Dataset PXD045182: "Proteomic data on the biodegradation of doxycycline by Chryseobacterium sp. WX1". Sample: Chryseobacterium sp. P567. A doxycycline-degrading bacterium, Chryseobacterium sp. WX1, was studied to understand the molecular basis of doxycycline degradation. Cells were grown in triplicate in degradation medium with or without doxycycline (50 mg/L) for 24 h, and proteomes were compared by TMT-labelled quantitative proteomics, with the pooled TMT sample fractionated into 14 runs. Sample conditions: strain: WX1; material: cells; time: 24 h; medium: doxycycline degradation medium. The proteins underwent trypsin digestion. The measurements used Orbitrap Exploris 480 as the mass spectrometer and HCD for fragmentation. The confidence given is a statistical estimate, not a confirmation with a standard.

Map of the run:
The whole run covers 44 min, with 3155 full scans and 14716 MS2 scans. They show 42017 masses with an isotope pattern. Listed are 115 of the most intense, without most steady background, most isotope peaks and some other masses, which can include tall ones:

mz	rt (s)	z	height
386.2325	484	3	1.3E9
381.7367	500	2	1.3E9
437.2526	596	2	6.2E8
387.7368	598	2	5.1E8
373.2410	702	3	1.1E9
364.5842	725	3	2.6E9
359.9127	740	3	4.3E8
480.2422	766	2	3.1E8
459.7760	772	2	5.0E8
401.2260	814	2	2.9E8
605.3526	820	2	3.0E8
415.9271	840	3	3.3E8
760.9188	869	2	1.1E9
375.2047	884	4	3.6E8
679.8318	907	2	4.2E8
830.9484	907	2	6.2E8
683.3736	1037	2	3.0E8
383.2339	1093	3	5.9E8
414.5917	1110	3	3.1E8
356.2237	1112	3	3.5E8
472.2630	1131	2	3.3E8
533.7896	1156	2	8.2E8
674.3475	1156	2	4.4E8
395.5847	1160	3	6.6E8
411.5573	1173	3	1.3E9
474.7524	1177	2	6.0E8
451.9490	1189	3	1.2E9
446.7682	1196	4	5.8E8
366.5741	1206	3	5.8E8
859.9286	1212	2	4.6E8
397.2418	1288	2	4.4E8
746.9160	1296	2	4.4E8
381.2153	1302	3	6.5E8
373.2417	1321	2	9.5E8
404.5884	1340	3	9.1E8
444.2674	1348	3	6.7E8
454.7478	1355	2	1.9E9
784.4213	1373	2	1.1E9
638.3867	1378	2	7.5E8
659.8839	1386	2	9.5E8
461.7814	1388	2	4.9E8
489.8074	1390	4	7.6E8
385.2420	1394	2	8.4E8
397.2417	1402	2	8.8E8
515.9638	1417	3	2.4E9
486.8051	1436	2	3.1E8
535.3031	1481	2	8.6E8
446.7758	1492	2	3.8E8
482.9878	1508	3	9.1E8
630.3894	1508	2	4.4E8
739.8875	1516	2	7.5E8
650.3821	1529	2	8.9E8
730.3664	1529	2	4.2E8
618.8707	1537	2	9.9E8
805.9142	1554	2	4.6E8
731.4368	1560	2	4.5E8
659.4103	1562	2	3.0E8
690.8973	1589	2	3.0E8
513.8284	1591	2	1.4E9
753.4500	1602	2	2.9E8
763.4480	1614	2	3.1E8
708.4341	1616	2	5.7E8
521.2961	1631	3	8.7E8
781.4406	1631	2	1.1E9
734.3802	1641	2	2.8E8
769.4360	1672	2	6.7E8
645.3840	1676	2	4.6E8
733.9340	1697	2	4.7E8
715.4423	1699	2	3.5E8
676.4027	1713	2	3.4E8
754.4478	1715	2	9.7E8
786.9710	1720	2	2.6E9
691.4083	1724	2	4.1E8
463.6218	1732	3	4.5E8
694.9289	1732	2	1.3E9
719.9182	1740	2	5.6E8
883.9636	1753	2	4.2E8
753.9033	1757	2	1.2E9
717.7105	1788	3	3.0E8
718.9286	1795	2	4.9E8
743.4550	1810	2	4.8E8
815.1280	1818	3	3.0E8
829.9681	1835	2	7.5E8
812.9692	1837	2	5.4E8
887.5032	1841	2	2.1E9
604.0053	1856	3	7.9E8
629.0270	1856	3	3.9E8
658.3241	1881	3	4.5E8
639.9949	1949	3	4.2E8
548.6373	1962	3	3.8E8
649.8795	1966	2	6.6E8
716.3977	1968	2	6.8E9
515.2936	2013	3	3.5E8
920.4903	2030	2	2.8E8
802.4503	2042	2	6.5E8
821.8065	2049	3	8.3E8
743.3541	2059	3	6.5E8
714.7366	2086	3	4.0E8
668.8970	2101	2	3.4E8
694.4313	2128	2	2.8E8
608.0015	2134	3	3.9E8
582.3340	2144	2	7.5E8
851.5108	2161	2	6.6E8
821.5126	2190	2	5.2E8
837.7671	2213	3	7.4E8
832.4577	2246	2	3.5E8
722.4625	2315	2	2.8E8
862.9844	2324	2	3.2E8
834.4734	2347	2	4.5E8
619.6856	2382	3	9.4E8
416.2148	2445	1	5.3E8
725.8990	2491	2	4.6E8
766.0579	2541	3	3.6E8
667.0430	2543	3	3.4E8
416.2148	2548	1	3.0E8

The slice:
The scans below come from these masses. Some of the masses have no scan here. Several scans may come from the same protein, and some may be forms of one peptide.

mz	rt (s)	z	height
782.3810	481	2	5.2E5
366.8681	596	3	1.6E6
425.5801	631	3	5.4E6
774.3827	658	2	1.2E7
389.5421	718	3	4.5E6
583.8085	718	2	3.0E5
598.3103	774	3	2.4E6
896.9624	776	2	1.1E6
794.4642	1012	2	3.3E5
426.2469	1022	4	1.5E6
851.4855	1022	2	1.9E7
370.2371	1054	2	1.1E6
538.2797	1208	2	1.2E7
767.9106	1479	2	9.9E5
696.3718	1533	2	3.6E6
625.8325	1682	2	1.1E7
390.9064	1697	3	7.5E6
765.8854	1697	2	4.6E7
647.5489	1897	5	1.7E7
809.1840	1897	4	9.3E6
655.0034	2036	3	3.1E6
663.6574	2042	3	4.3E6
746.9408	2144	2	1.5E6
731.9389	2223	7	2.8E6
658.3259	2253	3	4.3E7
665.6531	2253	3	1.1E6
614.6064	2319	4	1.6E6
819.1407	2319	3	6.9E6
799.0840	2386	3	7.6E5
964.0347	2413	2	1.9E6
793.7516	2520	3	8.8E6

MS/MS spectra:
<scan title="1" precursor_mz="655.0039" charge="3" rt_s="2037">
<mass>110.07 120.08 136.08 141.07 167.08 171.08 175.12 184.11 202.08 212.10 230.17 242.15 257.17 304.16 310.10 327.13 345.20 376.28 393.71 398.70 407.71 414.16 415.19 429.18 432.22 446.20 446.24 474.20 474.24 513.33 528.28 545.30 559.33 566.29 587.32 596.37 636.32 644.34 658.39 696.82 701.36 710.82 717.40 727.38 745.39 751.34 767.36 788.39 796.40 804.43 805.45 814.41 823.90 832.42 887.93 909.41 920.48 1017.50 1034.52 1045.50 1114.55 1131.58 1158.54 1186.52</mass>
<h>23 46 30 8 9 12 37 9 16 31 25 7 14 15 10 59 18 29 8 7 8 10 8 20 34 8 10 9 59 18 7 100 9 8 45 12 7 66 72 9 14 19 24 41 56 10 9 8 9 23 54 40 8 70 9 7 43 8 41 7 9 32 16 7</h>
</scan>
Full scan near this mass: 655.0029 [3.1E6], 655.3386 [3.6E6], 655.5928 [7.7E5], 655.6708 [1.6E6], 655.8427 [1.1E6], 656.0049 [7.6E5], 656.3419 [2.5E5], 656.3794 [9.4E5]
ID: [TMT6plex]-DELGTSPNDFILQER - 99%
Source protein: AraC family transcriptional regulator (EG352_09530, A0AAD1DUM7, Chryseobacterium indologenes)
Marked peaks: 120.08: imm F; 175.12: y1; 184.11: internal PN-28; 212.10: internal PN; 230.17: tag ion; 242.15: internal LQ; 304.16: y2; 327.13: internal PND; 345.20: b1; 414.16: internal SPND; 415.19: y3-17; 432.22: y3; 446.24: a2; 474.20: internal PNDF; 474.24: b2; 528.28: y4-17; 545.30: y4; 559.33: a3; 566.29: y9^2; 587.32: b3; 644.34: b4; 658.39: y5; 717.40: a5; 727.38: b5-18; 745.39: b5; 804.43: a6; 805.45: y6; 814.41: b6-18; 832.42: b6; 920.48: y7; 1017.50: y8-17; 1034.52: y8; 1114.55: y9-17; 1131.58: y9; 1158.54: b9

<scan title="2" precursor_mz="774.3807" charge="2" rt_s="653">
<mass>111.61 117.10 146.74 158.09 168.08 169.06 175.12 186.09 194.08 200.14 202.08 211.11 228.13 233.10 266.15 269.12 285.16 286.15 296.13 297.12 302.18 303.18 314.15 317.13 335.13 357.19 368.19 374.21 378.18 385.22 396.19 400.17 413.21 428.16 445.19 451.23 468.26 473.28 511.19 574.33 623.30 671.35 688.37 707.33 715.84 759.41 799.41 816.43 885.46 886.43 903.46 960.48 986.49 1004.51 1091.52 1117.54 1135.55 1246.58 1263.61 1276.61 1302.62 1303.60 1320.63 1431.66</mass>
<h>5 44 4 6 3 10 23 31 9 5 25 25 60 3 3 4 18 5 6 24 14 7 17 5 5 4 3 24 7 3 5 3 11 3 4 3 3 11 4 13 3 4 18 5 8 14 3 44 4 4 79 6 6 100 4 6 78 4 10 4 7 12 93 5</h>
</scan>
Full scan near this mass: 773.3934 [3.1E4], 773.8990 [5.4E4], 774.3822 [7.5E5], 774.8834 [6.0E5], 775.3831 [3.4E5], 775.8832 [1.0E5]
ID: VQGQMTSGANTVAQR - 99%
Source protein: Aminotransferase (EU348_21320, A0A411DT94, Chryseobacterium indologenes)
Marked peaks: 158.09: y1-17; 175.12: y1; 186.09: internal QG; 200.14: a2; 211.11: b2-17; 228.13: b2; 233.10: internal MT; 285.16: b3; 286.15: y2-17; 303.18: y2; 314.15: internal QGQ; 317.13: internal GQM; 357.19: y3-17; 374.21: y3; 385.22: a4; 396.19: b4-17; 413.21: b4; 445.19: internal QGQM; 473.28: y4; 574.33: y5; 623.30: y12-18^2; 671.35: y6-17; 688.37: y6; 715.84: y14-18^2; 759.41: y7; 799.41: y8-17; 816.43: y8; 885.46: y9-18; 886.43: y9-17; 903.46: y9; 986.49: y10-18; 1004.51: y10; 1117.54: y11-18; 1135.55: y11; 1246.58: y12-17; 1263.61: y12; 1302.62: y13-18; 1303.60: y13-17; 1320.63: y13; 1431.66: y14-17

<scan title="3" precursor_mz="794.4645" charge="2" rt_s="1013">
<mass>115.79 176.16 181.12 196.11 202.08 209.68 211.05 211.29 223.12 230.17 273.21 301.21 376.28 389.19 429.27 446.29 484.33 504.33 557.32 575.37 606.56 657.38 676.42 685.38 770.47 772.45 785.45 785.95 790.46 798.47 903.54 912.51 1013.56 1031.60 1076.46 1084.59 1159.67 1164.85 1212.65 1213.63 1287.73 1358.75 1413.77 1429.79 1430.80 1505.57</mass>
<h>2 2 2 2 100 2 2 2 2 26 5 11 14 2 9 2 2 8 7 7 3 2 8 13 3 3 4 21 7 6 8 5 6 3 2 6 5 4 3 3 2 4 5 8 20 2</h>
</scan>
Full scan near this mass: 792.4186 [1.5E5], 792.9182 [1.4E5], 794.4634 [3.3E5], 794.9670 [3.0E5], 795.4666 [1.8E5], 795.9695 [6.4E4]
ID: [TMT6plex]-AQQQLNTAQK[TMT6plex] - 99%
Source protein: Efflux RND transporter periplasmic adaptor subunit (EU348_05145, A0A411DJS4, Chryseobacterium indologenes)
Marked peaks: 230.17: tag ion; 273.21: a1; 301.21: b1; 376.28: y1; 429.27: b2; 504.33: y2; 557.32: b3; 575.37: y3; 657.38: a4; 676.42: y4; 685.38: b4; 770.47: a5; 772.45: y5-18; 785.45: prec-18^2; 785.95: prec-17^2; 790.46: y5; 798.47: b5; 903.54: y6; 912.51: b6; 1013.56: b7; 1031.60: y7; 1084.59: b8; 1159.67: y8; 1212.65: b9; 1287.73: y9

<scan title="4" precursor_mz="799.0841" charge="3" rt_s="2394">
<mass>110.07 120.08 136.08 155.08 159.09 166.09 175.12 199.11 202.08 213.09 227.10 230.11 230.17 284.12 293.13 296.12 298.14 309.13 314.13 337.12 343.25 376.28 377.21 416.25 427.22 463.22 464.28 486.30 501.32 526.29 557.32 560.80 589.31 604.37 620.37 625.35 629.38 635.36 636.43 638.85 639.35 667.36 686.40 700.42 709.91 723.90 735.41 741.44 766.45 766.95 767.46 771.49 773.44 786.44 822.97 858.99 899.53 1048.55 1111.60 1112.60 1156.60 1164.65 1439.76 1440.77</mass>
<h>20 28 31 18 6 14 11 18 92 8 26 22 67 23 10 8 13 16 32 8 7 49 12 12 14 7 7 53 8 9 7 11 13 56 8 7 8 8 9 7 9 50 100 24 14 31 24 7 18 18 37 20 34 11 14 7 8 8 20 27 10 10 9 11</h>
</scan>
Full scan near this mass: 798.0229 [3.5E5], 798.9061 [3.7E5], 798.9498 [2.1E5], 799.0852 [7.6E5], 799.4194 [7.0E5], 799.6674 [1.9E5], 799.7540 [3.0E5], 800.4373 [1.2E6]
ID: [TMT6plex]-M[Oxidation]PLIPGHEGVGIVVAC[Carbamidomethyl]GPEAF - 99%
Source protein: alcohol dehydrogenase (adhP, A0A411DJ47, Chryseobacterium indologenes)
Marked peaks: 110.07: imm H; 120.08: imm F; 166.09: y1; 230.17: tag ion; 284.12: internal GPE; 298.14: internal PEA; 377.21: b1; 463.22: y4; 560.80: b8^2; 589.31: b9^2; 636.43: b4-64; 638.85: b10^2; 639.35: b10^2 iso1; 667.36: b11^2; 700.42: b4; 723.90: b12^2; 773.44: b13^2; 822.97: b14^2

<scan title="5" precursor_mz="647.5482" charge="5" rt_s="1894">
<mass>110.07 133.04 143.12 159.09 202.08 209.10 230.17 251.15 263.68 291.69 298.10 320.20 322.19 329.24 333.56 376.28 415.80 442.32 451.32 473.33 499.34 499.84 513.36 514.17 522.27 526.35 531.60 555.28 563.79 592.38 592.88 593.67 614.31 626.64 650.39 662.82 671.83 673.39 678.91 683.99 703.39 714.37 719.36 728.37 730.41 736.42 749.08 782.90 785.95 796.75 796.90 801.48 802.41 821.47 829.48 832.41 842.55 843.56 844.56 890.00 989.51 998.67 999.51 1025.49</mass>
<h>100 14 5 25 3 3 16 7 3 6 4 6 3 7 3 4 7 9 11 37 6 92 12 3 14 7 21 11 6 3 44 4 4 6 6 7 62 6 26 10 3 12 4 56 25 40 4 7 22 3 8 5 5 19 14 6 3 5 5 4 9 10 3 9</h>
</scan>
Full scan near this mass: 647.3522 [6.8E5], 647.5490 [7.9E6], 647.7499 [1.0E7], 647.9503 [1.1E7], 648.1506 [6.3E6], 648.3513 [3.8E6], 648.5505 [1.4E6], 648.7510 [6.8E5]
ID: [TMT6plex]-VIAC[Carbamidomethyl]GVC[Carbamidomethyl]HTDLHAVDGDWPAK[TMT6plex]PK[TMT6plex] - 99%
Source protein: alcohol dehydrogenase (adhP, A0A411DJ47, Chryseobacterium indologenes)
Marked peaks: 110.07: imm H; 133.04: imm C(cam); 159.09: imm W; 209.10: internal HA; 230.17: tag ion; 251.15: internal LH; 298.10: internal C[Carbamidomethyl]H; 322.19: internal LHA; 329.24: b1; 333.56: y5^3; 376.28: y1; 415.80: y3^2; 442.32: b2; 451.32: y4^2; 473.33: y2; 499.84: y5^2; 513.36: b3; 514.17: internal C[Carbamidomethyl]HTD; 526.35: internal PAK[TMT6plex]; 531.60: b12^3; 555.28: b13^3; 563.79: b8^2; 592.88: y6^2; 593.67: y12^3; 614.31: b9^2; 626.64: b15^3; 650.39: y7^2; 662.82: b10-18^2; 671.83: b10^2; 673.39: b4; 678.91: y8^2; 683.99: b17^3; 703.39: y15^3; 719.36: b11-18^2; 728.37: b11^2; 730.41: b5; 736.42: y9^2; 749.08: y16^3; 785.95: y10^2; 796.90: b12^2; 801.48: a6; 802.41: y17^3; 821.47: y11^2; 829.48: b6; 832.41: b13^2; 890.00: y12^2; 989.51: b7; 998.67: y5; 1025.49: b17^2

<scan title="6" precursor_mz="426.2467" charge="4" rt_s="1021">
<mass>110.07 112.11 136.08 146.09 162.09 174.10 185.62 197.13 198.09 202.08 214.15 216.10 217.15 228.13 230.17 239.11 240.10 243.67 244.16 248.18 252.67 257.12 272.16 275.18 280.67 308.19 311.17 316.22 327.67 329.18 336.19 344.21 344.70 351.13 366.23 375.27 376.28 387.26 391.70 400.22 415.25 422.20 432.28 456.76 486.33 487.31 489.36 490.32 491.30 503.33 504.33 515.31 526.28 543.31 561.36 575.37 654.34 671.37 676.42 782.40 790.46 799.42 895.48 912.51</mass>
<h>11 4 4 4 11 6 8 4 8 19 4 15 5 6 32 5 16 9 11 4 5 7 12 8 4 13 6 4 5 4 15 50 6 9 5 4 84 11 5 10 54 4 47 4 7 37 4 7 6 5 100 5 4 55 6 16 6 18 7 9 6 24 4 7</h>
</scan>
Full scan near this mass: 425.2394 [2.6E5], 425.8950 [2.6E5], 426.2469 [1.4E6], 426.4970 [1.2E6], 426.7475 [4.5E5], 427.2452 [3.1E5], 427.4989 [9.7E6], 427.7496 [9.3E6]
Relative to scan 3, this peptide measures about 114.04 Da heavier. The peaks in common include that scan's y1, y2, y3, y4 and y5. Shifted by that mass: scan 3's b1 to 415.25 (b2 here), b2 to 543.31 (b3 here), b3 to 671.37 (b4 here), b4 to 799.42 (b5 here), b5 to 912.51 (b6 here).
ID: [TMT6plex]-NAQQQLNTAQK[TMT6plex] - 99%
Source protein: Efflux RND transporter periplasmic adaptor subunit (EU348_05145, A0A411DJS4, Chryseobacterium indologenes)
Marked peaks: 198.09: internal NT-18; 216.10: internal NT; 228.13: internal LN; 230.17: tag ion; 244.16: y2-17^2; 252.67: y2^2; 257.12: internal QQ; 311.17: internal LNT-18; 316.22: a1; 329.18: internal LNT; 344.21: b1; 376.28: y1; 387.26: a2; 400.22: internal LNTA; 415.25: b2; 486.33: y2-18; 487.31: y2-17; 504.33: y2; 515.31: a3; 526.28: b3-17; 543.31: b3; 575.37: y3; 654.34: b4-17; 671.37: b4; 676.42: y4; 782.40: b5-17; 790.46: y5; 799.42: b5; 895.48: b6-17; 912.51: b6

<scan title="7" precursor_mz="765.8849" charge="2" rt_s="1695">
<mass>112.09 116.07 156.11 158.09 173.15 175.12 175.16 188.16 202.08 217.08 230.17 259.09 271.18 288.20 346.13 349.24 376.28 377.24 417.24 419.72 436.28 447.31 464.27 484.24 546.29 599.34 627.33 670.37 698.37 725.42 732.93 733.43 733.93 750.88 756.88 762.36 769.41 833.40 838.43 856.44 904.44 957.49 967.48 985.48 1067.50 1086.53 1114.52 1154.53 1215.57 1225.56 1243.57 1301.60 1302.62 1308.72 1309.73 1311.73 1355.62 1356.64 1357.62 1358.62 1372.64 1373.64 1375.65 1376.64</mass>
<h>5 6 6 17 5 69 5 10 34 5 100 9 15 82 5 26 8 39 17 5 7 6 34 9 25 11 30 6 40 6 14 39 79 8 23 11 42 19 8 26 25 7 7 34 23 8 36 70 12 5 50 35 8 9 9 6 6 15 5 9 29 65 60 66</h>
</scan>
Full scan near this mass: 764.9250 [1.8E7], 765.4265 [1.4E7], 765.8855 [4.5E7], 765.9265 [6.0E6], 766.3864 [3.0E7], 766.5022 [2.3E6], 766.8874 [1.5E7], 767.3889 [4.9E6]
ID: [TMT6plex]-FSYAASEEELR - 99%
Source protein: a variant or close relative of Aminotransferase (EU348_21320, A0A411DT94, Chryseobacterium indologenes)
Marked peaks: 112.09: imm R-17; 158.09: y1-17; 175.12: y1; 217.08: internal SE; 230.17: tag ion; 259.09: internal EE; 271.18: y2-17; 288.20: y2; 346.13: internal SEE; 349.24: a1; 377.24: b1; 417.24: y3; 436.28: a2; 464.27: b2; 546.29: y4; 599.34: a3; 627.33: b3; 670.37: a4; 698.37: b4; 756.88: prec-18^2; 762.36: y6; 769.41: b5; 833.40: y7; 838.43: b6-18; 856.44: b6; 904.44: y8; 957.49: a7; 967.48: b7-18; 985.48: b7; 1067.50: y9; 1086.53: a8; 1114.52: b8; 1154.53: y10; 1215.57: a9; 1225.56: b9-18; 1243.57: b9

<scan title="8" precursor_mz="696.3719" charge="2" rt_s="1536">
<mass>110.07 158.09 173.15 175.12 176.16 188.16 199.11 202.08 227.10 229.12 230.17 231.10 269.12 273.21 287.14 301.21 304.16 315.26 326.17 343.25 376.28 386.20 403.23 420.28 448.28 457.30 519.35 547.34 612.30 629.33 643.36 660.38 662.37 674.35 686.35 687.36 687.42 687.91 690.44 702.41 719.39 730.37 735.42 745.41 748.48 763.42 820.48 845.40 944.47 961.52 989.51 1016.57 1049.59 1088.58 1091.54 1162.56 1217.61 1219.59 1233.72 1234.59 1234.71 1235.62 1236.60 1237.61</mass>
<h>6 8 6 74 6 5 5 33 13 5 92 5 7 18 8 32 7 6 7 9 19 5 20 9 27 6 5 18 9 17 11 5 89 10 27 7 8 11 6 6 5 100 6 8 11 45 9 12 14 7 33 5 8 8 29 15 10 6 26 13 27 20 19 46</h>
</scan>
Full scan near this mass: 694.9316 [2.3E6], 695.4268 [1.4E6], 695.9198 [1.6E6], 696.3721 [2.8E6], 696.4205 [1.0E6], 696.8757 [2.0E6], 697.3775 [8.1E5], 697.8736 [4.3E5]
ID: [TMT6plex]-AFVDTPEVER - 99%
Source protein: DNA translocase FtsK (EU348_22085, A0A411DTH7, Chryseobacterium indologenes)
Marked peaks: 158.09: y1-17; 175.12: y1; 199.11: internal TP; 227.10: internal PE; 229.12: internal EV; 230.17: tag ion; 273.21: a1; 287.14: y2-17; 301.21: b1; 304.16: y2; 326.17: internal PEV; 386.20: y3-17; 403.23: y3; 420.28: a2; 448.28: b2; 519.35: a3; 547.34: b3; 612.30: y5-17; 629.33: y5; 662.37: b4; 687.36: prec-18^2; 730.37: y6; 735.42: a5; 745.41: b5-18; 763.42: b5; 845.40: y7; 944.47: y8; 961.52: a7; 989.51: b7; 1088.58: b8; 1091.54: y9

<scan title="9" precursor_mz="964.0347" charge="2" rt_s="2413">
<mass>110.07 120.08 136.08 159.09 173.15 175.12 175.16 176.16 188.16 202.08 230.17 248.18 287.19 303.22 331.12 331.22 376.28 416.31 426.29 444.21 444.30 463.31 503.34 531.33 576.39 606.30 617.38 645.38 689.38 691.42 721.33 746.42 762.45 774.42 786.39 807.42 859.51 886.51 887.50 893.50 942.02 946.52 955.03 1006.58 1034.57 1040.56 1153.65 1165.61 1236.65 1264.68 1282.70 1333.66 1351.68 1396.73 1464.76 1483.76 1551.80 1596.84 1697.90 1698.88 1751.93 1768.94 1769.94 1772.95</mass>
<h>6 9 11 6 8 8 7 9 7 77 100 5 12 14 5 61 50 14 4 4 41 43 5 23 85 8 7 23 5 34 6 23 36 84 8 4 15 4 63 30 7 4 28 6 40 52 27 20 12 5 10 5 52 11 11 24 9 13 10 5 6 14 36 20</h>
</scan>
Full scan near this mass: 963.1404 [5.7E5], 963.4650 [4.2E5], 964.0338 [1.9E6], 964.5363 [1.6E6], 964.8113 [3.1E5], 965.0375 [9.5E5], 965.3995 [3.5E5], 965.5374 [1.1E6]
ID: [TMT6plex]-TISNEIFMADLSK[TMT6plex] - 99%
Source protein: DNA translocase FtsK (EU348_22085, A0A411DTH7, Chryseobacterium indologenes)
Marked peaks: 120.08: imm F; 230.17: tag ion; 303.22: a1; 331.12: internal SNE; 331.22: b1; 376.28: y1; 416.31: a2; 426.29: b2-18; 444.21: internal ISNE; 444.30: b2; 463.31: y2; 503.34: a3; 531.33: b3; 576.39: y3; 617.38: a4; 645.38: b4; 691.42: y4; 746.42: a5; 762.45: y5; 774.42: b5; 859.51: a6; 887.50: b6; 893.50: y6; 955.03: prec-18^2; 1006.58: a7; 1034.57: b7; 1040.56: y7; 1153.65: y8; 1165.61: b8; 1236.65: b9; 1264.68: y9-18; 1282.70: y9; 1333.66: b10-18; 1351.68: b10; 1396.73: y10; 1464.76: b11; 1483.76: y11; 1551.80: b12; 1596.84: y12

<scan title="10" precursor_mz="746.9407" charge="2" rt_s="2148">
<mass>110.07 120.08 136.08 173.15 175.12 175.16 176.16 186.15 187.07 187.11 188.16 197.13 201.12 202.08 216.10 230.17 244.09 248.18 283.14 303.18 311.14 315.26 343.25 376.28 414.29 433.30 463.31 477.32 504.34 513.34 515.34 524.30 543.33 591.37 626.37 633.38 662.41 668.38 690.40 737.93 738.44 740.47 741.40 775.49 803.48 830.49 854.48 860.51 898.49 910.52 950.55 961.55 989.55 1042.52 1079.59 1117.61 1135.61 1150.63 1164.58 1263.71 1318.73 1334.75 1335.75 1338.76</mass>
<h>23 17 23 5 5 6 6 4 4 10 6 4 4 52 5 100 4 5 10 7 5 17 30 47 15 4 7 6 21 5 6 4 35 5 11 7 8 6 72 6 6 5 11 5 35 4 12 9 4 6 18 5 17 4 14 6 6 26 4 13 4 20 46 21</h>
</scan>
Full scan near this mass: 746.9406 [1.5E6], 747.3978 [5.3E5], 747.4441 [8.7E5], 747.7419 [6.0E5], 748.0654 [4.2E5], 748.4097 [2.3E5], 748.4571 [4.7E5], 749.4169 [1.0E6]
ID: [TMT6plex]-LAEFIGEQK[TMT6plex] - 99%
Source protein: DNA translocase FtsK (EU348_22085, A0A411DTH7, Chryseobacterium indologenes)
Marked peaks: 120.08: imm F; 187.07: internal GE; 230.17: tag ion; 315.26: a1; 343.25: b1; 376.28: y1; 414.29: b2; 504.34: y2; 515.34: a3; 543.33: b3; 633.38: y3; 662.41: a4; 690.40: b4; 737.93: prec-18^2; 738.44: prec-17^2; 775.49: a5; 803.48: b5; 860.51: b6; 950.55: y6; 961.55: a7; 989.55: b7; 1079.59: y7; 1117.61: b8; 1150.63: y8

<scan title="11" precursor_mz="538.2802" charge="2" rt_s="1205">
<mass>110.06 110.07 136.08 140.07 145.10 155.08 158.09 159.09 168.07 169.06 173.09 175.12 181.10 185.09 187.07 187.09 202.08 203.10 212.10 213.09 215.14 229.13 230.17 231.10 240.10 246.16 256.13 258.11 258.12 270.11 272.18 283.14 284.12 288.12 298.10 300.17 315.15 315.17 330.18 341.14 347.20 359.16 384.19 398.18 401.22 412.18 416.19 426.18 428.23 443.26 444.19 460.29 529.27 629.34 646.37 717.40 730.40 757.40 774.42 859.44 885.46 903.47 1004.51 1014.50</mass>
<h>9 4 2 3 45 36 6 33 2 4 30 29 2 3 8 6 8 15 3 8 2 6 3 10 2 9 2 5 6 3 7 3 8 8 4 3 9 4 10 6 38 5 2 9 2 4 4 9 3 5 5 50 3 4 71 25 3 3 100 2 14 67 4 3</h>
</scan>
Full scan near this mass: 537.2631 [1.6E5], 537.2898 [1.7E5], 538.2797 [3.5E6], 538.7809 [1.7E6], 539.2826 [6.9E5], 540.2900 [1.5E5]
ID: ATEGAWITAR - 99%
Source protein: Large ribosomal subunit protein uL16 (rplP, A0A411DNG4, Chryseobacterium indologenes)
Marked peaks: 145.10: a2; 155.08: b2-18; 158.09: y1-17; 159.09: imm W; 169.06: internal EG-18; 173.09: b2; 175.12: y1; 187.07: internal EG; 203.10: internal TE-28; 213.09: internal TE-18; 215.14: internal IT; 229.13: y2-17; 231.10: internal TE; 240.10: internal EGA-18; 246.16: y2; 258.11: internal EGA; 258.12: internal AW; 270.11: internal TEG-18; 272.18: internal WI-28; 284.12: b3-18; 288.12: internal TEG; 300.17: internal WI; 315.15: internal GAW; 315.17: y5-17^2; 330.18: y3-17; 341.14: b4-18; 347.20: y3; 359.16: b4; 401.22: internal WIT; 412.18: b5-18; 428.23: internal GAWI; 443.26: y4-17; 444.19: internal EGAW; 460.29: y4; 529.27: prec-18^2; 629.34: y5-17; 646.37: y5; 717.40: y6; 757.40: y7-17; 774.42: y7; 885.46: y8-18; 903.47: y8; 1004.51: y9

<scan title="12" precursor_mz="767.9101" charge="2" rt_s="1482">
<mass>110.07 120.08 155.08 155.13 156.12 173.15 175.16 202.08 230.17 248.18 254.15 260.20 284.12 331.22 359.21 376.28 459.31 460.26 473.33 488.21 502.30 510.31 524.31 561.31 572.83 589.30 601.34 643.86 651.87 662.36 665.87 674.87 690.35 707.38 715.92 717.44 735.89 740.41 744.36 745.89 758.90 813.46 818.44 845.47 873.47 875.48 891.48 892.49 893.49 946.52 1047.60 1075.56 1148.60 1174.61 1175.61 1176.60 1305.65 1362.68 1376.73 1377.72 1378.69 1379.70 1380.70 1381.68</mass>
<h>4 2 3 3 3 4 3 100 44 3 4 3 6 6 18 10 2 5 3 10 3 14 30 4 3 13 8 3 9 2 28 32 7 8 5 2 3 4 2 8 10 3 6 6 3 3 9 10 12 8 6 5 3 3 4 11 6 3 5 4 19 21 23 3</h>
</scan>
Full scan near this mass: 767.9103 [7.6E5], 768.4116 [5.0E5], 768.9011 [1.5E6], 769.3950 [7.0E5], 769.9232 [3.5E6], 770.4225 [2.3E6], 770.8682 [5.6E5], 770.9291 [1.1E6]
ID: [TMT6plex]-ETETK[TMT6plex]PGEW - 99%
Source protein: alcohol dehydrogenase (adhP, A0A411DJ47, Chryseobacterium indologenes)
Marked peaks: 230.17: tag ion; 284.12: internal PGE; 331.22: a1; 359.21: b1; 460.26: b2; 488.21: y4; 524.31: b5^2; 561.31: a3; 572.83: b6^2; 589.30: b3; 601.34: b7^2; 662.36: a4; 665.87: b8^2; 690.35: b4; 758.90: prec-18^2; 845.47: y5; 946.52: y6; 1075.56: y7; 1176.60: y8

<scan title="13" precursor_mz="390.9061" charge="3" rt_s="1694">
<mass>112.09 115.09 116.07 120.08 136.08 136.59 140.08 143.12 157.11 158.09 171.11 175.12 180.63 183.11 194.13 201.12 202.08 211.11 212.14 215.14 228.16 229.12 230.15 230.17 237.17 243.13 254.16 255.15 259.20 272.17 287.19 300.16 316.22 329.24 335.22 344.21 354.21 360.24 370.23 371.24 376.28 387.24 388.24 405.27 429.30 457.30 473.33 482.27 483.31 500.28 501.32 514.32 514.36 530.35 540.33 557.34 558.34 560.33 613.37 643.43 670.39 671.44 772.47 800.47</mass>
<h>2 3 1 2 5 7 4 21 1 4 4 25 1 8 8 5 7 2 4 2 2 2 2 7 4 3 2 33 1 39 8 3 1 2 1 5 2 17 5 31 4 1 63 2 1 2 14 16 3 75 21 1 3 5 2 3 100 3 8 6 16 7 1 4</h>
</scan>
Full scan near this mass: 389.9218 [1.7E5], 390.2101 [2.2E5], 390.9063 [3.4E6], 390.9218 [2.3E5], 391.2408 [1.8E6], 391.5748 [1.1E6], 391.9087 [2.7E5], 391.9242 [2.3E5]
ID: [TMT6plex]-GTIGIEVPR - 99%
Source protein: DNA translocase FtsK (EU348_22085, A0A411DTH7, Chryseobacterium indologenes)
Marked peaks: 112.09: imm R-17; 136.59: y2^2; 143.12: internal IG-28; 157.11: y1-18; 158.09: y1-17; 171.11: internal IG; 175.12: y1; 201.12: internal EV-28; 211.11: internal EV-18; 215.14: internal TI; 229.12: internal EV; 230.17: tag ion; 243.13: internal IE; 254.16: y2-18; 255.15: y2-17; 259.20: a1; 272.17: y2; 287.19: b1; 300.16: internal GIE; 354.21: y3-17; 360.24: a2; 370.23: b2-18; 371.24: y3; 388.24: b2; 473.33: a3; 482.27: y4-18; 483.31: b3-18; 500.28: y4; 501.32: b3; 530.35: a4; 540.33: b4-18; 558.34: b4; 613.37: y5; 670.39: y6; 772.47: a6; 800.47: b6

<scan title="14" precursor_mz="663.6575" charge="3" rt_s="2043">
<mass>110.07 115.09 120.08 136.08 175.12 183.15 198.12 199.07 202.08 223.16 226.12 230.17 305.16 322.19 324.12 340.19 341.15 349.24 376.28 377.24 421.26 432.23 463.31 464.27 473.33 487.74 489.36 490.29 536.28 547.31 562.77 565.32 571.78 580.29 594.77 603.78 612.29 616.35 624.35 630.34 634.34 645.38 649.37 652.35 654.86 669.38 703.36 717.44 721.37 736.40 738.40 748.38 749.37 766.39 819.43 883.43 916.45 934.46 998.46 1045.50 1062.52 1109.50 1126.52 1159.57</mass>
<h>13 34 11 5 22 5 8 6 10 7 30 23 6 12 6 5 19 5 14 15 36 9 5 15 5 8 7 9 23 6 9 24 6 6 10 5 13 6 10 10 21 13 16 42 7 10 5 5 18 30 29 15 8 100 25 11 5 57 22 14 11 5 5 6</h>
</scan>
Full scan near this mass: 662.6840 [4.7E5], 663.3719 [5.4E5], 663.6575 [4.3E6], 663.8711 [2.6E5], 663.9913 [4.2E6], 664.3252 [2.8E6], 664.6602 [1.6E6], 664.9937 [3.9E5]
ID: [TMT6plex]-FSTSNPQDM[Oxidation]SLDVFR - 99%
Source protein: tRNA-2-methylthio-N(6)-dimethylallyladenosine synthase (miaB, A0A411DPD6, Chryseobacterium indologenes)
Marked peaks: 120.08: imm F; 175.12: y1; 198.12: internal PQ-28; 226.12: internal PQ; 230.17: tag ion; 305.16: y2-17; 322.19: y2; 341.15: internal PQD; 349.24: a1; 377.24: b1; 421.26: y3; 464.27: b2; 536.28: y4; 547.31: b3-18; 565.32: b3; 580.29: y10-64^2; 603.78: y10-17^2; 612.29: y10^2; 624.35: a4; 634.34: b4-18; 649.37: y5; 652.35: b4; 736.40: y6; 738.40: a5; 748.38: b5-18; 749.37: b5-17; 766.39: b5; 819.43: y7-64; 883.43: y7; 934.46: y8-64; 998.46: y8; 1062.52: y9-64; 1109.50: y9-17; 1126.52: y9; 1159.57: y10-64

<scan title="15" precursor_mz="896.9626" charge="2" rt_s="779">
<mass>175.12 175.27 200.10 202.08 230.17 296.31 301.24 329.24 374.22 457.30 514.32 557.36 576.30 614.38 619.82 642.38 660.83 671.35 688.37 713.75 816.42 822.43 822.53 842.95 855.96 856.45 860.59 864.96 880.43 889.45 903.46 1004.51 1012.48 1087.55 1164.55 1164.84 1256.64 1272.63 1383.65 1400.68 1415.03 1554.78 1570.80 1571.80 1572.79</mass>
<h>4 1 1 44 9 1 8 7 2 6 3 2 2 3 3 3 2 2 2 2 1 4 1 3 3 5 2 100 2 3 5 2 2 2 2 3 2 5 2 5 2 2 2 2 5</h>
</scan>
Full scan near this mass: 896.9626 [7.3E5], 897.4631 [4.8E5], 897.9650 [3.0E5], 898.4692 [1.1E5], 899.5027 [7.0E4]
Compared with scan 2, the neutral mass is about 245.16 Da heavier. The peaks in common include scan 2's y1, y3, y6, y8, y9 and y10.
ID: [TMT6plex]-VQGQM[Oxidation]TSGANTVAQR - 99%
Source protein: Aminotransferase (EU348_21320, A0A411DT94, Chryseobacterium indologenes)
Marked peaks: 175.12: y1; 230.17: tag ion; 301.24: a1; 329.24: b1; 374.22: y3; 457.30: b2; 514.32: b3; 614.38: a4; 642.38: b4; 671.35: y6-17; 688.37: y6; 816.42: y8; 864.96: prec-64^2; 903.46: y9; 1004.51: y10; 1087.55: b9-18; 1256.64: b11-64; 1272.63: y13-64; 1400.68: y14-64

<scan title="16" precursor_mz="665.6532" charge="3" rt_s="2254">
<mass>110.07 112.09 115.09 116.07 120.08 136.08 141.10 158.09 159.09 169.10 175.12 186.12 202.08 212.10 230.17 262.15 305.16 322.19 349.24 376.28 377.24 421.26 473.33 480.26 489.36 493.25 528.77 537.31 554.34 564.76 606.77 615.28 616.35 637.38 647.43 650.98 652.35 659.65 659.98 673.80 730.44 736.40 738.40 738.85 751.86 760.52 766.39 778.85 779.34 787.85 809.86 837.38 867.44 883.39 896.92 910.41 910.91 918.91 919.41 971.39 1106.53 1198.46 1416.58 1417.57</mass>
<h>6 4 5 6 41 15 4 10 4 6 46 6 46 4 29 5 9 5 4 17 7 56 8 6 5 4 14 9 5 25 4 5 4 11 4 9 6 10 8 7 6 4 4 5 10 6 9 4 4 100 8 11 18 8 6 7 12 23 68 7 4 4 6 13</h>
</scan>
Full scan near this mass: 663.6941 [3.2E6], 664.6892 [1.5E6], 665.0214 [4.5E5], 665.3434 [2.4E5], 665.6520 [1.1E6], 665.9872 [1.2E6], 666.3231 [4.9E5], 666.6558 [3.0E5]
Compared with scan 14, this peptide measures about 5.99 Da heavier. The peaks in common include scan 14's b1, b4, b5, y1, y2, y3 and y6. Moved by the same mass, divided by the ion's charge: that scan's y10^2 to 615.28.
ID: [TMT6plex]-FSTSNPQDMSLDVFR with a sodium ion in place of a proton (+21.982 Da); the site is not settled - 90%
Source protein: tRNA-2-methylthio-N(6)-dimethylallyladenosine synthase (miaB, A0A411DPD6, Chryseobacterium indologenes)
Marked peaks: 112.09: imm R-17; 120.08: imm F; 158.09: y1-17; 175.12: y1; 230.17: tag ion; 305.16: y2-17; 322.19: y2; 349.24: a1; 377.24: b1; 421.26: y3; 606.77: y10-17^2; 615.28: y10^2; 652.35: b4; 659.65: prec-18^3; 659.98: prec-17^3; 736.40: y6; 738.40: a5; 766.39: b5; 809.86: y14^2; 867.44: y7

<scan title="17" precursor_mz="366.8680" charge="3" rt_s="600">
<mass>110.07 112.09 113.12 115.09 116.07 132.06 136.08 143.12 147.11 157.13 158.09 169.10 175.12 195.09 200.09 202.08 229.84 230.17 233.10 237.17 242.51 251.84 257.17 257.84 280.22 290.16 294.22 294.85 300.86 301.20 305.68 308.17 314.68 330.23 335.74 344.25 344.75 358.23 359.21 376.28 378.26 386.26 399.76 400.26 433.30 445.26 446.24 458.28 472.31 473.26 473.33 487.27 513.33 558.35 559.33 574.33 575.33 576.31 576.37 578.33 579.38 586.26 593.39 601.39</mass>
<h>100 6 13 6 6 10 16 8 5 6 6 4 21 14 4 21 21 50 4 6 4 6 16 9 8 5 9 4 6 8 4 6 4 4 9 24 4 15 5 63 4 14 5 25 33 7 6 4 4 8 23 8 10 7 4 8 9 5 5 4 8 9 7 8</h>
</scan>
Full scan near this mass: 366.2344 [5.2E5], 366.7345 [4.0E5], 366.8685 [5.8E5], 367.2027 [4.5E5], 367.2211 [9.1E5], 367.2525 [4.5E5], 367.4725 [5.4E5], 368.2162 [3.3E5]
ID: HGLYDHK[TMT6plex] - 95%
Source protein: DNA translocase FtsK (EU348_22085, A0A411DTH7, Chryseobacterium indologenes)
Marked peaks: 110.07: imm H; 136.08: imm Y; 195.09: b2; 230.17: tag ion; 257.17: y2^2; 290.16: b3-18; 305.68: y3-18^2; 308.17: b3; 314.68: y3^2; 376.28: y1; 513.33: y2; 586.26: b5

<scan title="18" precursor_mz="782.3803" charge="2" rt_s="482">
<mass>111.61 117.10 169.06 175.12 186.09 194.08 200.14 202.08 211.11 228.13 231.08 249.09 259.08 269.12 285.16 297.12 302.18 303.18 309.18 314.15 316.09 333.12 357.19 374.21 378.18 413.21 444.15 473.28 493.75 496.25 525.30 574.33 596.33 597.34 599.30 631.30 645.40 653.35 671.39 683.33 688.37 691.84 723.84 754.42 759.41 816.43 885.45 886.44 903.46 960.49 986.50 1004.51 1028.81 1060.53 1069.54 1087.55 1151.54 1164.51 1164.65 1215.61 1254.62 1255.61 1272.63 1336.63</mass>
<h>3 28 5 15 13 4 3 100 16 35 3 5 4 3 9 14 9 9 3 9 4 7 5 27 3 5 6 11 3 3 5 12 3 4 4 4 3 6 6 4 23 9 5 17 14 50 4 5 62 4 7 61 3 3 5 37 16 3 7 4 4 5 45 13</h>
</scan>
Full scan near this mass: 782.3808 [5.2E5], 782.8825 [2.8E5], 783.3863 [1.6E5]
Relative to scan 15, this peptide measures about 229.16 Da lighter. Shared peaks include that scan's y1, y3, y6, y8, y9 and y10. Moved by the same mass: scan 15's b2 to 228.13, b3 to 285.16, b4 to 413.21.
ID: VQGQM[Oxidation]TSGANTVAQR - 99%
Source protein: Aminotransferase (EU348_21320, A0A411DT94, Chryseobacterium indologenes)
Marked peaks: 175.12: y1; 186.09: internal QG; 200.14: a2; 211.11: b2-17; 228.13: b2; 231.08: internal M[Oxidation]T-18; 249.09: internal M[Oxidation]T; 285.16: b3; 303.18: y2; 314.15: internal QGQ; 333.12: internal GQM[Oxidation]; 357.19: y3-17; 374.21: y3; 413.21: b4; 473.28: y4; 493.75: y10-18^2; 496.25: b5-64; 574.33: y5; 631.30: y12-18^2; 688.37: y6; 723.84: y14-18^2; 759.41: y7; 816.43: y8; 885.45: y9-18; 886.44: y9-17; 903.46: y9; 986.50: y10-18; 1004.51: y10; 1087.55: y11-64; 1151.54: y11; 1215.61: y12-64; 1272.63: y13-64; 1336.63: y13

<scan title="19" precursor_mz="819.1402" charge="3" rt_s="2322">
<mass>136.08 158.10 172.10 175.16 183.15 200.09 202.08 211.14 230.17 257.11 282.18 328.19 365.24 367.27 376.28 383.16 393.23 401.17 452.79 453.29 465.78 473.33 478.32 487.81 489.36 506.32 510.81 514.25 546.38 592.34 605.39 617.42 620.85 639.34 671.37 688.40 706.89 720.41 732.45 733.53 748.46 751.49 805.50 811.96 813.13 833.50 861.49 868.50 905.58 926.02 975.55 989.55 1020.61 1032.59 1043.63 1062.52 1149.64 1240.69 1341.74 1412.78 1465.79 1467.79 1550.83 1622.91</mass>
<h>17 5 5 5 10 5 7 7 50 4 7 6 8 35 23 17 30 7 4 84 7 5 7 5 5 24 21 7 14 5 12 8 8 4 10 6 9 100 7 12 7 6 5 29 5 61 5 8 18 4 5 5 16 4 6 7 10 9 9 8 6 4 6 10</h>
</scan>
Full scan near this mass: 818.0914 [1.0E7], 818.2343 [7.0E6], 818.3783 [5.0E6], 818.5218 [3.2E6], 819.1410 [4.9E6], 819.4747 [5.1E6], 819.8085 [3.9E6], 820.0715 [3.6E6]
ID: [TMT6plex]-YIVDIPIATGYN[Deamidated]GDK[TMT6plex]K[TMT6plex] - 99%
Source protein: T9SS type A sorting domain-containing protein (EU348_14810, A0A411DPX4, Chryseobacterium indologenes)
Marked peaks: 136.08: imm Y; 183.15: internal IP-28; 211.14: internal IP; 230.17: tag ion; 282.18: internal PIA; 328.19: internal IVD; 365.24: a1; 367.27: y2^2; 376.28: y1; 393.23: b1; 453.29: y4^2; 478.32: a2; 506.32: b2; 510.81: y5^2; 592.34: y6^2; 605.39: b3; 620.85: y7^2; 671.37: y8^2; 688.40: y15^3; 706.89: y9^2; 720.41: b4; 733.53: y2; 805.50: a5; 811.96: y11^2; 813.13: prec-18^3; 833.50: b5; 868.50: y12^2; 905.58: y4; 926.02: y13^2; 975.55: y14^2; 1020.61: y5; 1043.63: b7; 1240.69: y7; 1341.74: y8; 1412.78: y9; 1550.83: b12; 1622.91: y11

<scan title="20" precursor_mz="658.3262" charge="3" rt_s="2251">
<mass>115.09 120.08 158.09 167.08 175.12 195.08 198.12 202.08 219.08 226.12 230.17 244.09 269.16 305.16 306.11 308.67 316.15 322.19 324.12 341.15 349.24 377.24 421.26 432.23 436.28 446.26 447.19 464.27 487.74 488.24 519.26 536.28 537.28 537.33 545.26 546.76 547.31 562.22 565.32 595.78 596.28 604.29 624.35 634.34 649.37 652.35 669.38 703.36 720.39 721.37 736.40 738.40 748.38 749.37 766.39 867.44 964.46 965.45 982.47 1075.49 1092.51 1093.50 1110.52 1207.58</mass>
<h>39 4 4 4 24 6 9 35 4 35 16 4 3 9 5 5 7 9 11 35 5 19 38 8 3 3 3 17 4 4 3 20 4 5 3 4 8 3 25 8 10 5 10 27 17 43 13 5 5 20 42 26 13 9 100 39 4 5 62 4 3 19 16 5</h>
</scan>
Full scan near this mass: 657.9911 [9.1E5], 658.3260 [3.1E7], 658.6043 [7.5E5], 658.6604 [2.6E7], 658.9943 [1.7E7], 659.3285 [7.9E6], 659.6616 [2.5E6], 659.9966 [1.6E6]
Relative to scan 14, this peptide measures about 15.99 Da lighter. Shared peaks include scan 14's b4, b5, y1, y2, y3, y4, y5 and y6. Moved by the same mass, divided by the ion's charge: scan 14's y7 to 867.44, y8 to 982.47, y9 to 1110.52, y10^2 to 604.29.
ID: [TMT6plex]-FSTSNPQDMSLDVFR - 99%
Source protein: tRNA-2-methylthio-N(6)-dimethylallyladenosine synthase (miaB, A0A411DPD6, Chryseobacterium indologenes)
Marked peaks: 120.08: imm F; 158.09: y1-17; 175.12: y1; 198.12: internal PQ-28; 219.08: internal MS; 226.12: internal PQ; 230.17: tag ion; 244.09: internal QD; 305.16: y2-17; 316.15: internal SLD; 322.19: y2; 341.15: internal PQD; 349.24: a1; 377.24: b1; 421.26: y3; 436.28: a2; 446.26: b2-18; 447.19: internal DMSL; 464.27: b2; 519.26: y4-17; 536.28: y4; 546.76: y9-18^2; 547.31: b3-18; 565.32: b3; 595.78: y10-17^2; 596.28: y10-17^2 iso1; 604.29: y10^2; 624.35: a4; 634.34: b4-18; 649.37: y5; 652.35: b4; 736.40: y6; 738.40: a5; 748.38: b5-18; 749.37: b5-17; 766.39: b5; 867.44: y7; 964.46: y8-18; 982.47: y8; 1092.51: y9-18; 1093.50: y9-17; 1110.52: y9; 1207.58: y10

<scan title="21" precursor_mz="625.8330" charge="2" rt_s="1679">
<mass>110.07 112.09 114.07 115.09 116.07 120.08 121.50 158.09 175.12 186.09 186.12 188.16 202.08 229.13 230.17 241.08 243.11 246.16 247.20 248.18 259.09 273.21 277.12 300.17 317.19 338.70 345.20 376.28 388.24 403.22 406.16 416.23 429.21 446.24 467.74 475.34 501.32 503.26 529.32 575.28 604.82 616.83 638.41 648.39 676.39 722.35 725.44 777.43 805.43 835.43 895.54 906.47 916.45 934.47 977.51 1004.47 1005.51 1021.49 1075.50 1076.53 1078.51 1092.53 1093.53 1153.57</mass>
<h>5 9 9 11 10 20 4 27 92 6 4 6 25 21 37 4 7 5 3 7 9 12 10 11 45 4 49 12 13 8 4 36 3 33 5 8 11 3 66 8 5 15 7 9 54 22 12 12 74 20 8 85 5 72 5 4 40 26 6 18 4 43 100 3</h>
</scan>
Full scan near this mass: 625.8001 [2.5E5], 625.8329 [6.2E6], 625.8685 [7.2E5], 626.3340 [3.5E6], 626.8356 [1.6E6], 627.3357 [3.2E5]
ID: [TMT6plex]-DALFEEAAR - 99%
Source protein: DNA translocase FtsK (EU348_22085, A0A411DTH7, Chryseobacterium indologenes)
Marked peaks: 112.09: imm R-17; 120.08: imm F; 158.09: y1-17; 175.12: y1; 229.13: y2-17; 230.17: tag ion; 241.08: internal EE-18; 246.16: y2; 259.09: internal EE; 277.12: internal FE; 300.17: y3-17; 317.19: y3; 345.20: b1; 388.24: a2; 406.16: internal FEE; 416.23: b2; 429.21: y4-17; 446.24: y4; 501.32: a3; 529.32: b3; 575.28: y5; 616.83: prec-18^2; 648.39: a4; 676.39: b4; 722.35: y6; 777.43: a5; 805.43: b5; 835.43: y7; 906.47: y8; 916.45: b6-18; 934.47: b6; 977.51: a7; 1005.51: b7

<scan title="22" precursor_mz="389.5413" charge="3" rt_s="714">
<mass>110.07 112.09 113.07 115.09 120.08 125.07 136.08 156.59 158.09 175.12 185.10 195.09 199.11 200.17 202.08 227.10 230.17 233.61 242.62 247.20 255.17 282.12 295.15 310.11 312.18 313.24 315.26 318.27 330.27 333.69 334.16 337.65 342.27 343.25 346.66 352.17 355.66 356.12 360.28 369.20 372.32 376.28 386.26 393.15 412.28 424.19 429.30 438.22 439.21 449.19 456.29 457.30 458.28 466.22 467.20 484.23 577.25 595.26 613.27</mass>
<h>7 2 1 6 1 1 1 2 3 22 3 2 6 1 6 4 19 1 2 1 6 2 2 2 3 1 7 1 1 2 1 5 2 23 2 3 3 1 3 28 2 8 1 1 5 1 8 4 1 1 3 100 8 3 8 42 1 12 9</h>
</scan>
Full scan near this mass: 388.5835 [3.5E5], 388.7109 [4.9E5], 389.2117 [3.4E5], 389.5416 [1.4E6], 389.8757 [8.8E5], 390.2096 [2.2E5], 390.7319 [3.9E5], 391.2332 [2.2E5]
ID: [TMT6plex]-LNPEN[Deamidated]GHR - 99%
Source protein: DNA translocase FtsK (EU348_22085, A0A411DTH7, Chryseobacterium indologenes)
Marked peaks: 110.07: imm H; 112.09: imm R-17; 156.59: y2^2; 158.09: y1-17; 175.12: y1; 185.10: y3^2; 195.09: internal GH; 199.11: internal PE-28; 227.10: internal PE; 230.17: tag ion; 242.62: y4^2; 295.15: y2-17; 310.11: internal N[Deamidated]GH; 312.18: y2; 315.26: a1; 343.25: b1; 346.66: y6-18^2; 352.17: y3-17; 355.66: y6^2; 369.20: y3; 429.30: a2; 457.30: b2; 466.22: y4-18; 467.20: y4-17; 484.23: y4; 595.26: y5-18; 613.27: y5

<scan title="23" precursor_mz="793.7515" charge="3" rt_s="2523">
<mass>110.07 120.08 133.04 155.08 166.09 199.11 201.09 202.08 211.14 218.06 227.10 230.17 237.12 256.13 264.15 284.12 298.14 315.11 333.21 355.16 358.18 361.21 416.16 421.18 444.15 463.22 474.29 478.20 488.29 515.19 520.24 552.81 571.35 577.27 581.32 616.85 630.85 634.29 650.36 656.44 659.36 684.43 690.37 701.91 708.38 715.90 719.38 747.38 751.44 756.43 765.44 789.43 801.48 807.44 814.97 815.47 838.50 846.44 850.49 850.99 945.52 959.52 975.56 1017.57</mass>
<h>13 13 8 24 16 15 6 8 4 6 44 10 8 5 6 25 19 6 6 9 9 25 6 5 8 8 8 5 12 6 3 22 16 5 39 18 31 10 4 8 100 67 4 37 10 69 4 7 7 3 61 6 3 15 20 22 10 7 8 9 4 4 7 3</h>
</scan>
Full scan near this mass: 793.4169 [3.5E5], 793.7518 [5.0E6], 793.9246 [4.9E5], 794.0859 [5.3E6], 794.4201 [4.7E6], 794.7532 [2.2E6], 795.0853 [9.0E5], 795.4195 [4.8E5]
Against scan 4, this peptide measures about 16.00 Da lighter. Shared peaks include scan 4's y1 and y4. Shifted by that mass, divided by the ion's charge: scan 4's b1 to 361.21, b4 to 684.43, b8^2 to 552.81, b9^2 to 581.32, b10^2 to 630.85.
ID: [TMT6plex]-MPLIPGHEGVGIVVAC[Carbamidomethyl]GPEAF - 99%
Source protein: alcohol dehydrogenase (adhP, A0A411DJ47, Chryseobacterium indologenes)
Marked peaks: 110.07: imm H; 120.08: imm F; 133.04: imm C(cam); 155.08: internal PG; 166.09: y1; 199.11: internal PE-28; 201.09: internal EA; 211.14: internal PL; 218.06: internal C[Carbamidomethyl]G; 227.10: internal PE; 230.17: tag ion; 237.12: y2; 284.12: internal GPE; 298.14: internal PEA; 315.11: internal C[Carbamidomethyl]GP; 333.21: a1; 355.16: internal GPEA; 361.21: b1; 421.18: internal PGHE; 444.15: internal C[Carbamidomethyl]GPE; 463.22: y4; 478.20: internal PGHEG; 488.29: b7^2; 520.24: y5; 552.81: b8^2; 571.35: b3; 577.27: internal PGHEGV; 581.32: b9^2; 630.85: b10^2; 650.36: b11-18^2; 656.44: a4; 659.36: b11^2; 684.43: b4; 715.90: b12^2; 756.43: b13-18^2; 765.44: b13^2; 814.97: b14^2; 815.47: b14^2 iso1; 838.50: b6; 850.49: b15^2; 850.99: b15^2 iso1; 975.56: b7

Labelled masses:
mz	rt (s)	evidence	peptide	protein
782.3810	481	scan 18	VQGQM[Oxidation]TSGANTVAQR	Aminotransferase (A0A411DT94)
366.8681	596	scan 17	HGLYDHK[TMT6plex]	DNA translocase FtsK (A0A411DTH7)
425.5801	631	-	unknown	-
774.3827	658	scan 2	VQGQMTSGANTVAQR	Aminotransferase (A0A411DT94)
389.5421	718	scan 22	[TMT6plex]-LNPEN[Deamidated]GHR	DNA translocase FtsK (A0A411DTH7)
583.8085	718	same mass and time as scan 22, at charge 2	[TMT6plex]-LNPEN[Deamidated]GHR	DNA translocase FtsK (A0A411DTH7)
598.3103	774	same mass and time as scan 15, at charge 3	[TMT6plex]-VQGQM[Oxidation]TSGANTVAQR	Aminotransferase (A0A411DT94)
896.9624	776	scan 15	[TMT6plex]-VQGQM[Oxidation]TSGANTVAQR	Aminotransferase (A0A411DT94)
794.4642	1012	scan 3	[TMT6plex]-AQQQLNTAQK[TMT6plex]	Efflux RND transporter periplasmic adaptor subunit (A0A411DJS4)
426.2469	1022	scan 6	[TMT6plex]-NAQQQLNTAQK[TMT6plex]	Efflux RND transporter periplasmic adaptor subunit (A0A411DJS4)
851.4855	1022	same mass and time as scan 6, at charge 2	[TMT6plex]-NAQQQLNTAQK[TMT6plex]	Efflux RND transporter periplasmic adaptor subunit (A0A411DJS4)
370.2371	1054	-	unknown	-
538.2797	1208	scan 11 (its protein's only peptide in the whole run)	ATEGAWITAR	rplP (rests on one peptide)
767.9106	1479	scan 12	[TMT6plex]-ETETK[TMT6plex]PGEW	adhP
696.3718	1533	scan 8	[TMT6plex]-AFVDTPEVER	DNA translocase FtsK (A0A411DTH7)
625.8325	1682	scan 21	[TMT6plex]-DALFEEAAR	DNA translocase FtsK (A0A411DTH7)
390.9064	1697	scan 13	[TMT6plex]-GTIGIEVPR	DNA translocase FtsK (A0A411DTH7)
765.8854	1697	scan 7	[TMT6plex]-FSYAASEEELR	a variant or close relative of Aminotransferase (A0A411DT94)
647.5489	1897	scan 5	[TMT6plex]-VIAC[Carbamidomethyl]GVC[Carbamidomethyl]HTDLHAVDGDWPAK[TMT6plex]PK[TMT6plex]	adhP
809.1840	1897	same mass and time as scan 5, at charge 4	[TMT6plex]-VIAC[Carbamidomethyl]GVC[Carbamidomethyl]HTDLHAVDGDWPAK[TMT6plex]PK[TMT6plex]	adhP
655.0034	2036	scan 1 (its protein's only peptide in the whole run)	[TMT6plex]-DELGTSPNDFILQER	AraC family transcriptional regulator (A0AAD1DUM7) (rests on one peptide)
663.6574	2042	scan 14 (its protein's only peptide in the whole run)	[TMT6plex]-FSTSNPQDM[Oxidation]SLDVFR	miaB (rests on one peptide)
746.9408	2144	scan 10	[TMT6plex]-LAEFIGEQK[TMT6plex]	DNA translocase FtsK (A0A411DTH7)
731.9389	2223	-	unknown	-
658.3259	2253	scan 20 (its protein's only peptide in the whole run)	[TMT6plex]-FSTSNPQDMSLDVFR	miaB (rests on one peptide)
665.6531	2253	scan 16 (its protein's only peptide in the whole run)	[TMT6plex]-FSTSNPQDMSLDVFR with a sodium ion in place of a proton (+21.982 Da); the site is not settled	miaB (rests on one peptide)
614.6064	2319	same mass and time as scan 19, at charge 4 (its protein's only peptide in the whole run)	[TMT6plex]-YIVDIPIATGYN[Deamidated]GDK[TMT6plex]K[TMT6plex]	T9SS type A sorting domain-containing protein (A0A411DPX4) (rests on one peptide)
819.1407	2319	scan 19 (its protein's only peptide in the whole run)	[TMT6plex]-YIVDIPIATGYN[Deamidated]GDK[TMT6plex]K[TMT6plex]	T9SS type A sorting domain-containing protein (A0A411DPX4) (rests on one peptide)
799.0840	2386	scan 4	[TMT6plex]-M[Oxidation]PLIPGHEGVGIVVAC[Carbamidomethyl]GPEAF	adhP
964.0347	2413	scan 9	[TMT6plex]-TISNEIFMADLSK[TMT6plex]	DNA translocase FtsK (A0A411DTH7)
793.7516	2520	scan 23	[TMT6plex]-MPLIPGHEGVGIVVAC[Carbamidomethyl]GPEAF	adhP

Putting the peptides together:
- Scans 2, 7, 15 and 18: 2 peptides of Aminotransferase (EU348_21320, A0A411DT94, Chryseobacterium indologenes) or of its close relatives.
- Scans 3 and 6: 2 peptides of Efflux RND transporter periplasmic adaptor subunit (EU348_05145, A0A411DJS4, Chryseobacterium indologenes). These scans cover residues 169-179 of its 405 residues.
- Scans 4, 5, 12 and 23: 3 peptides of alcohol dehydrogenase (adhP, A0A411DJ47, Chryseobacterium indologenes). These scans cover residues 37-80 and 163-171 of its 344 residues.
- Scans 8, 9, 10, 13, 17, 21 and 22: 7 peptides of DNA translocase FtsK (EU348_22085, A0A411DTH7, Chryseobacterium indologenes). These scans cover residues 356-362, 462-470, 501-513, 625-632, 739-757 and 786-794 of its 859 residues.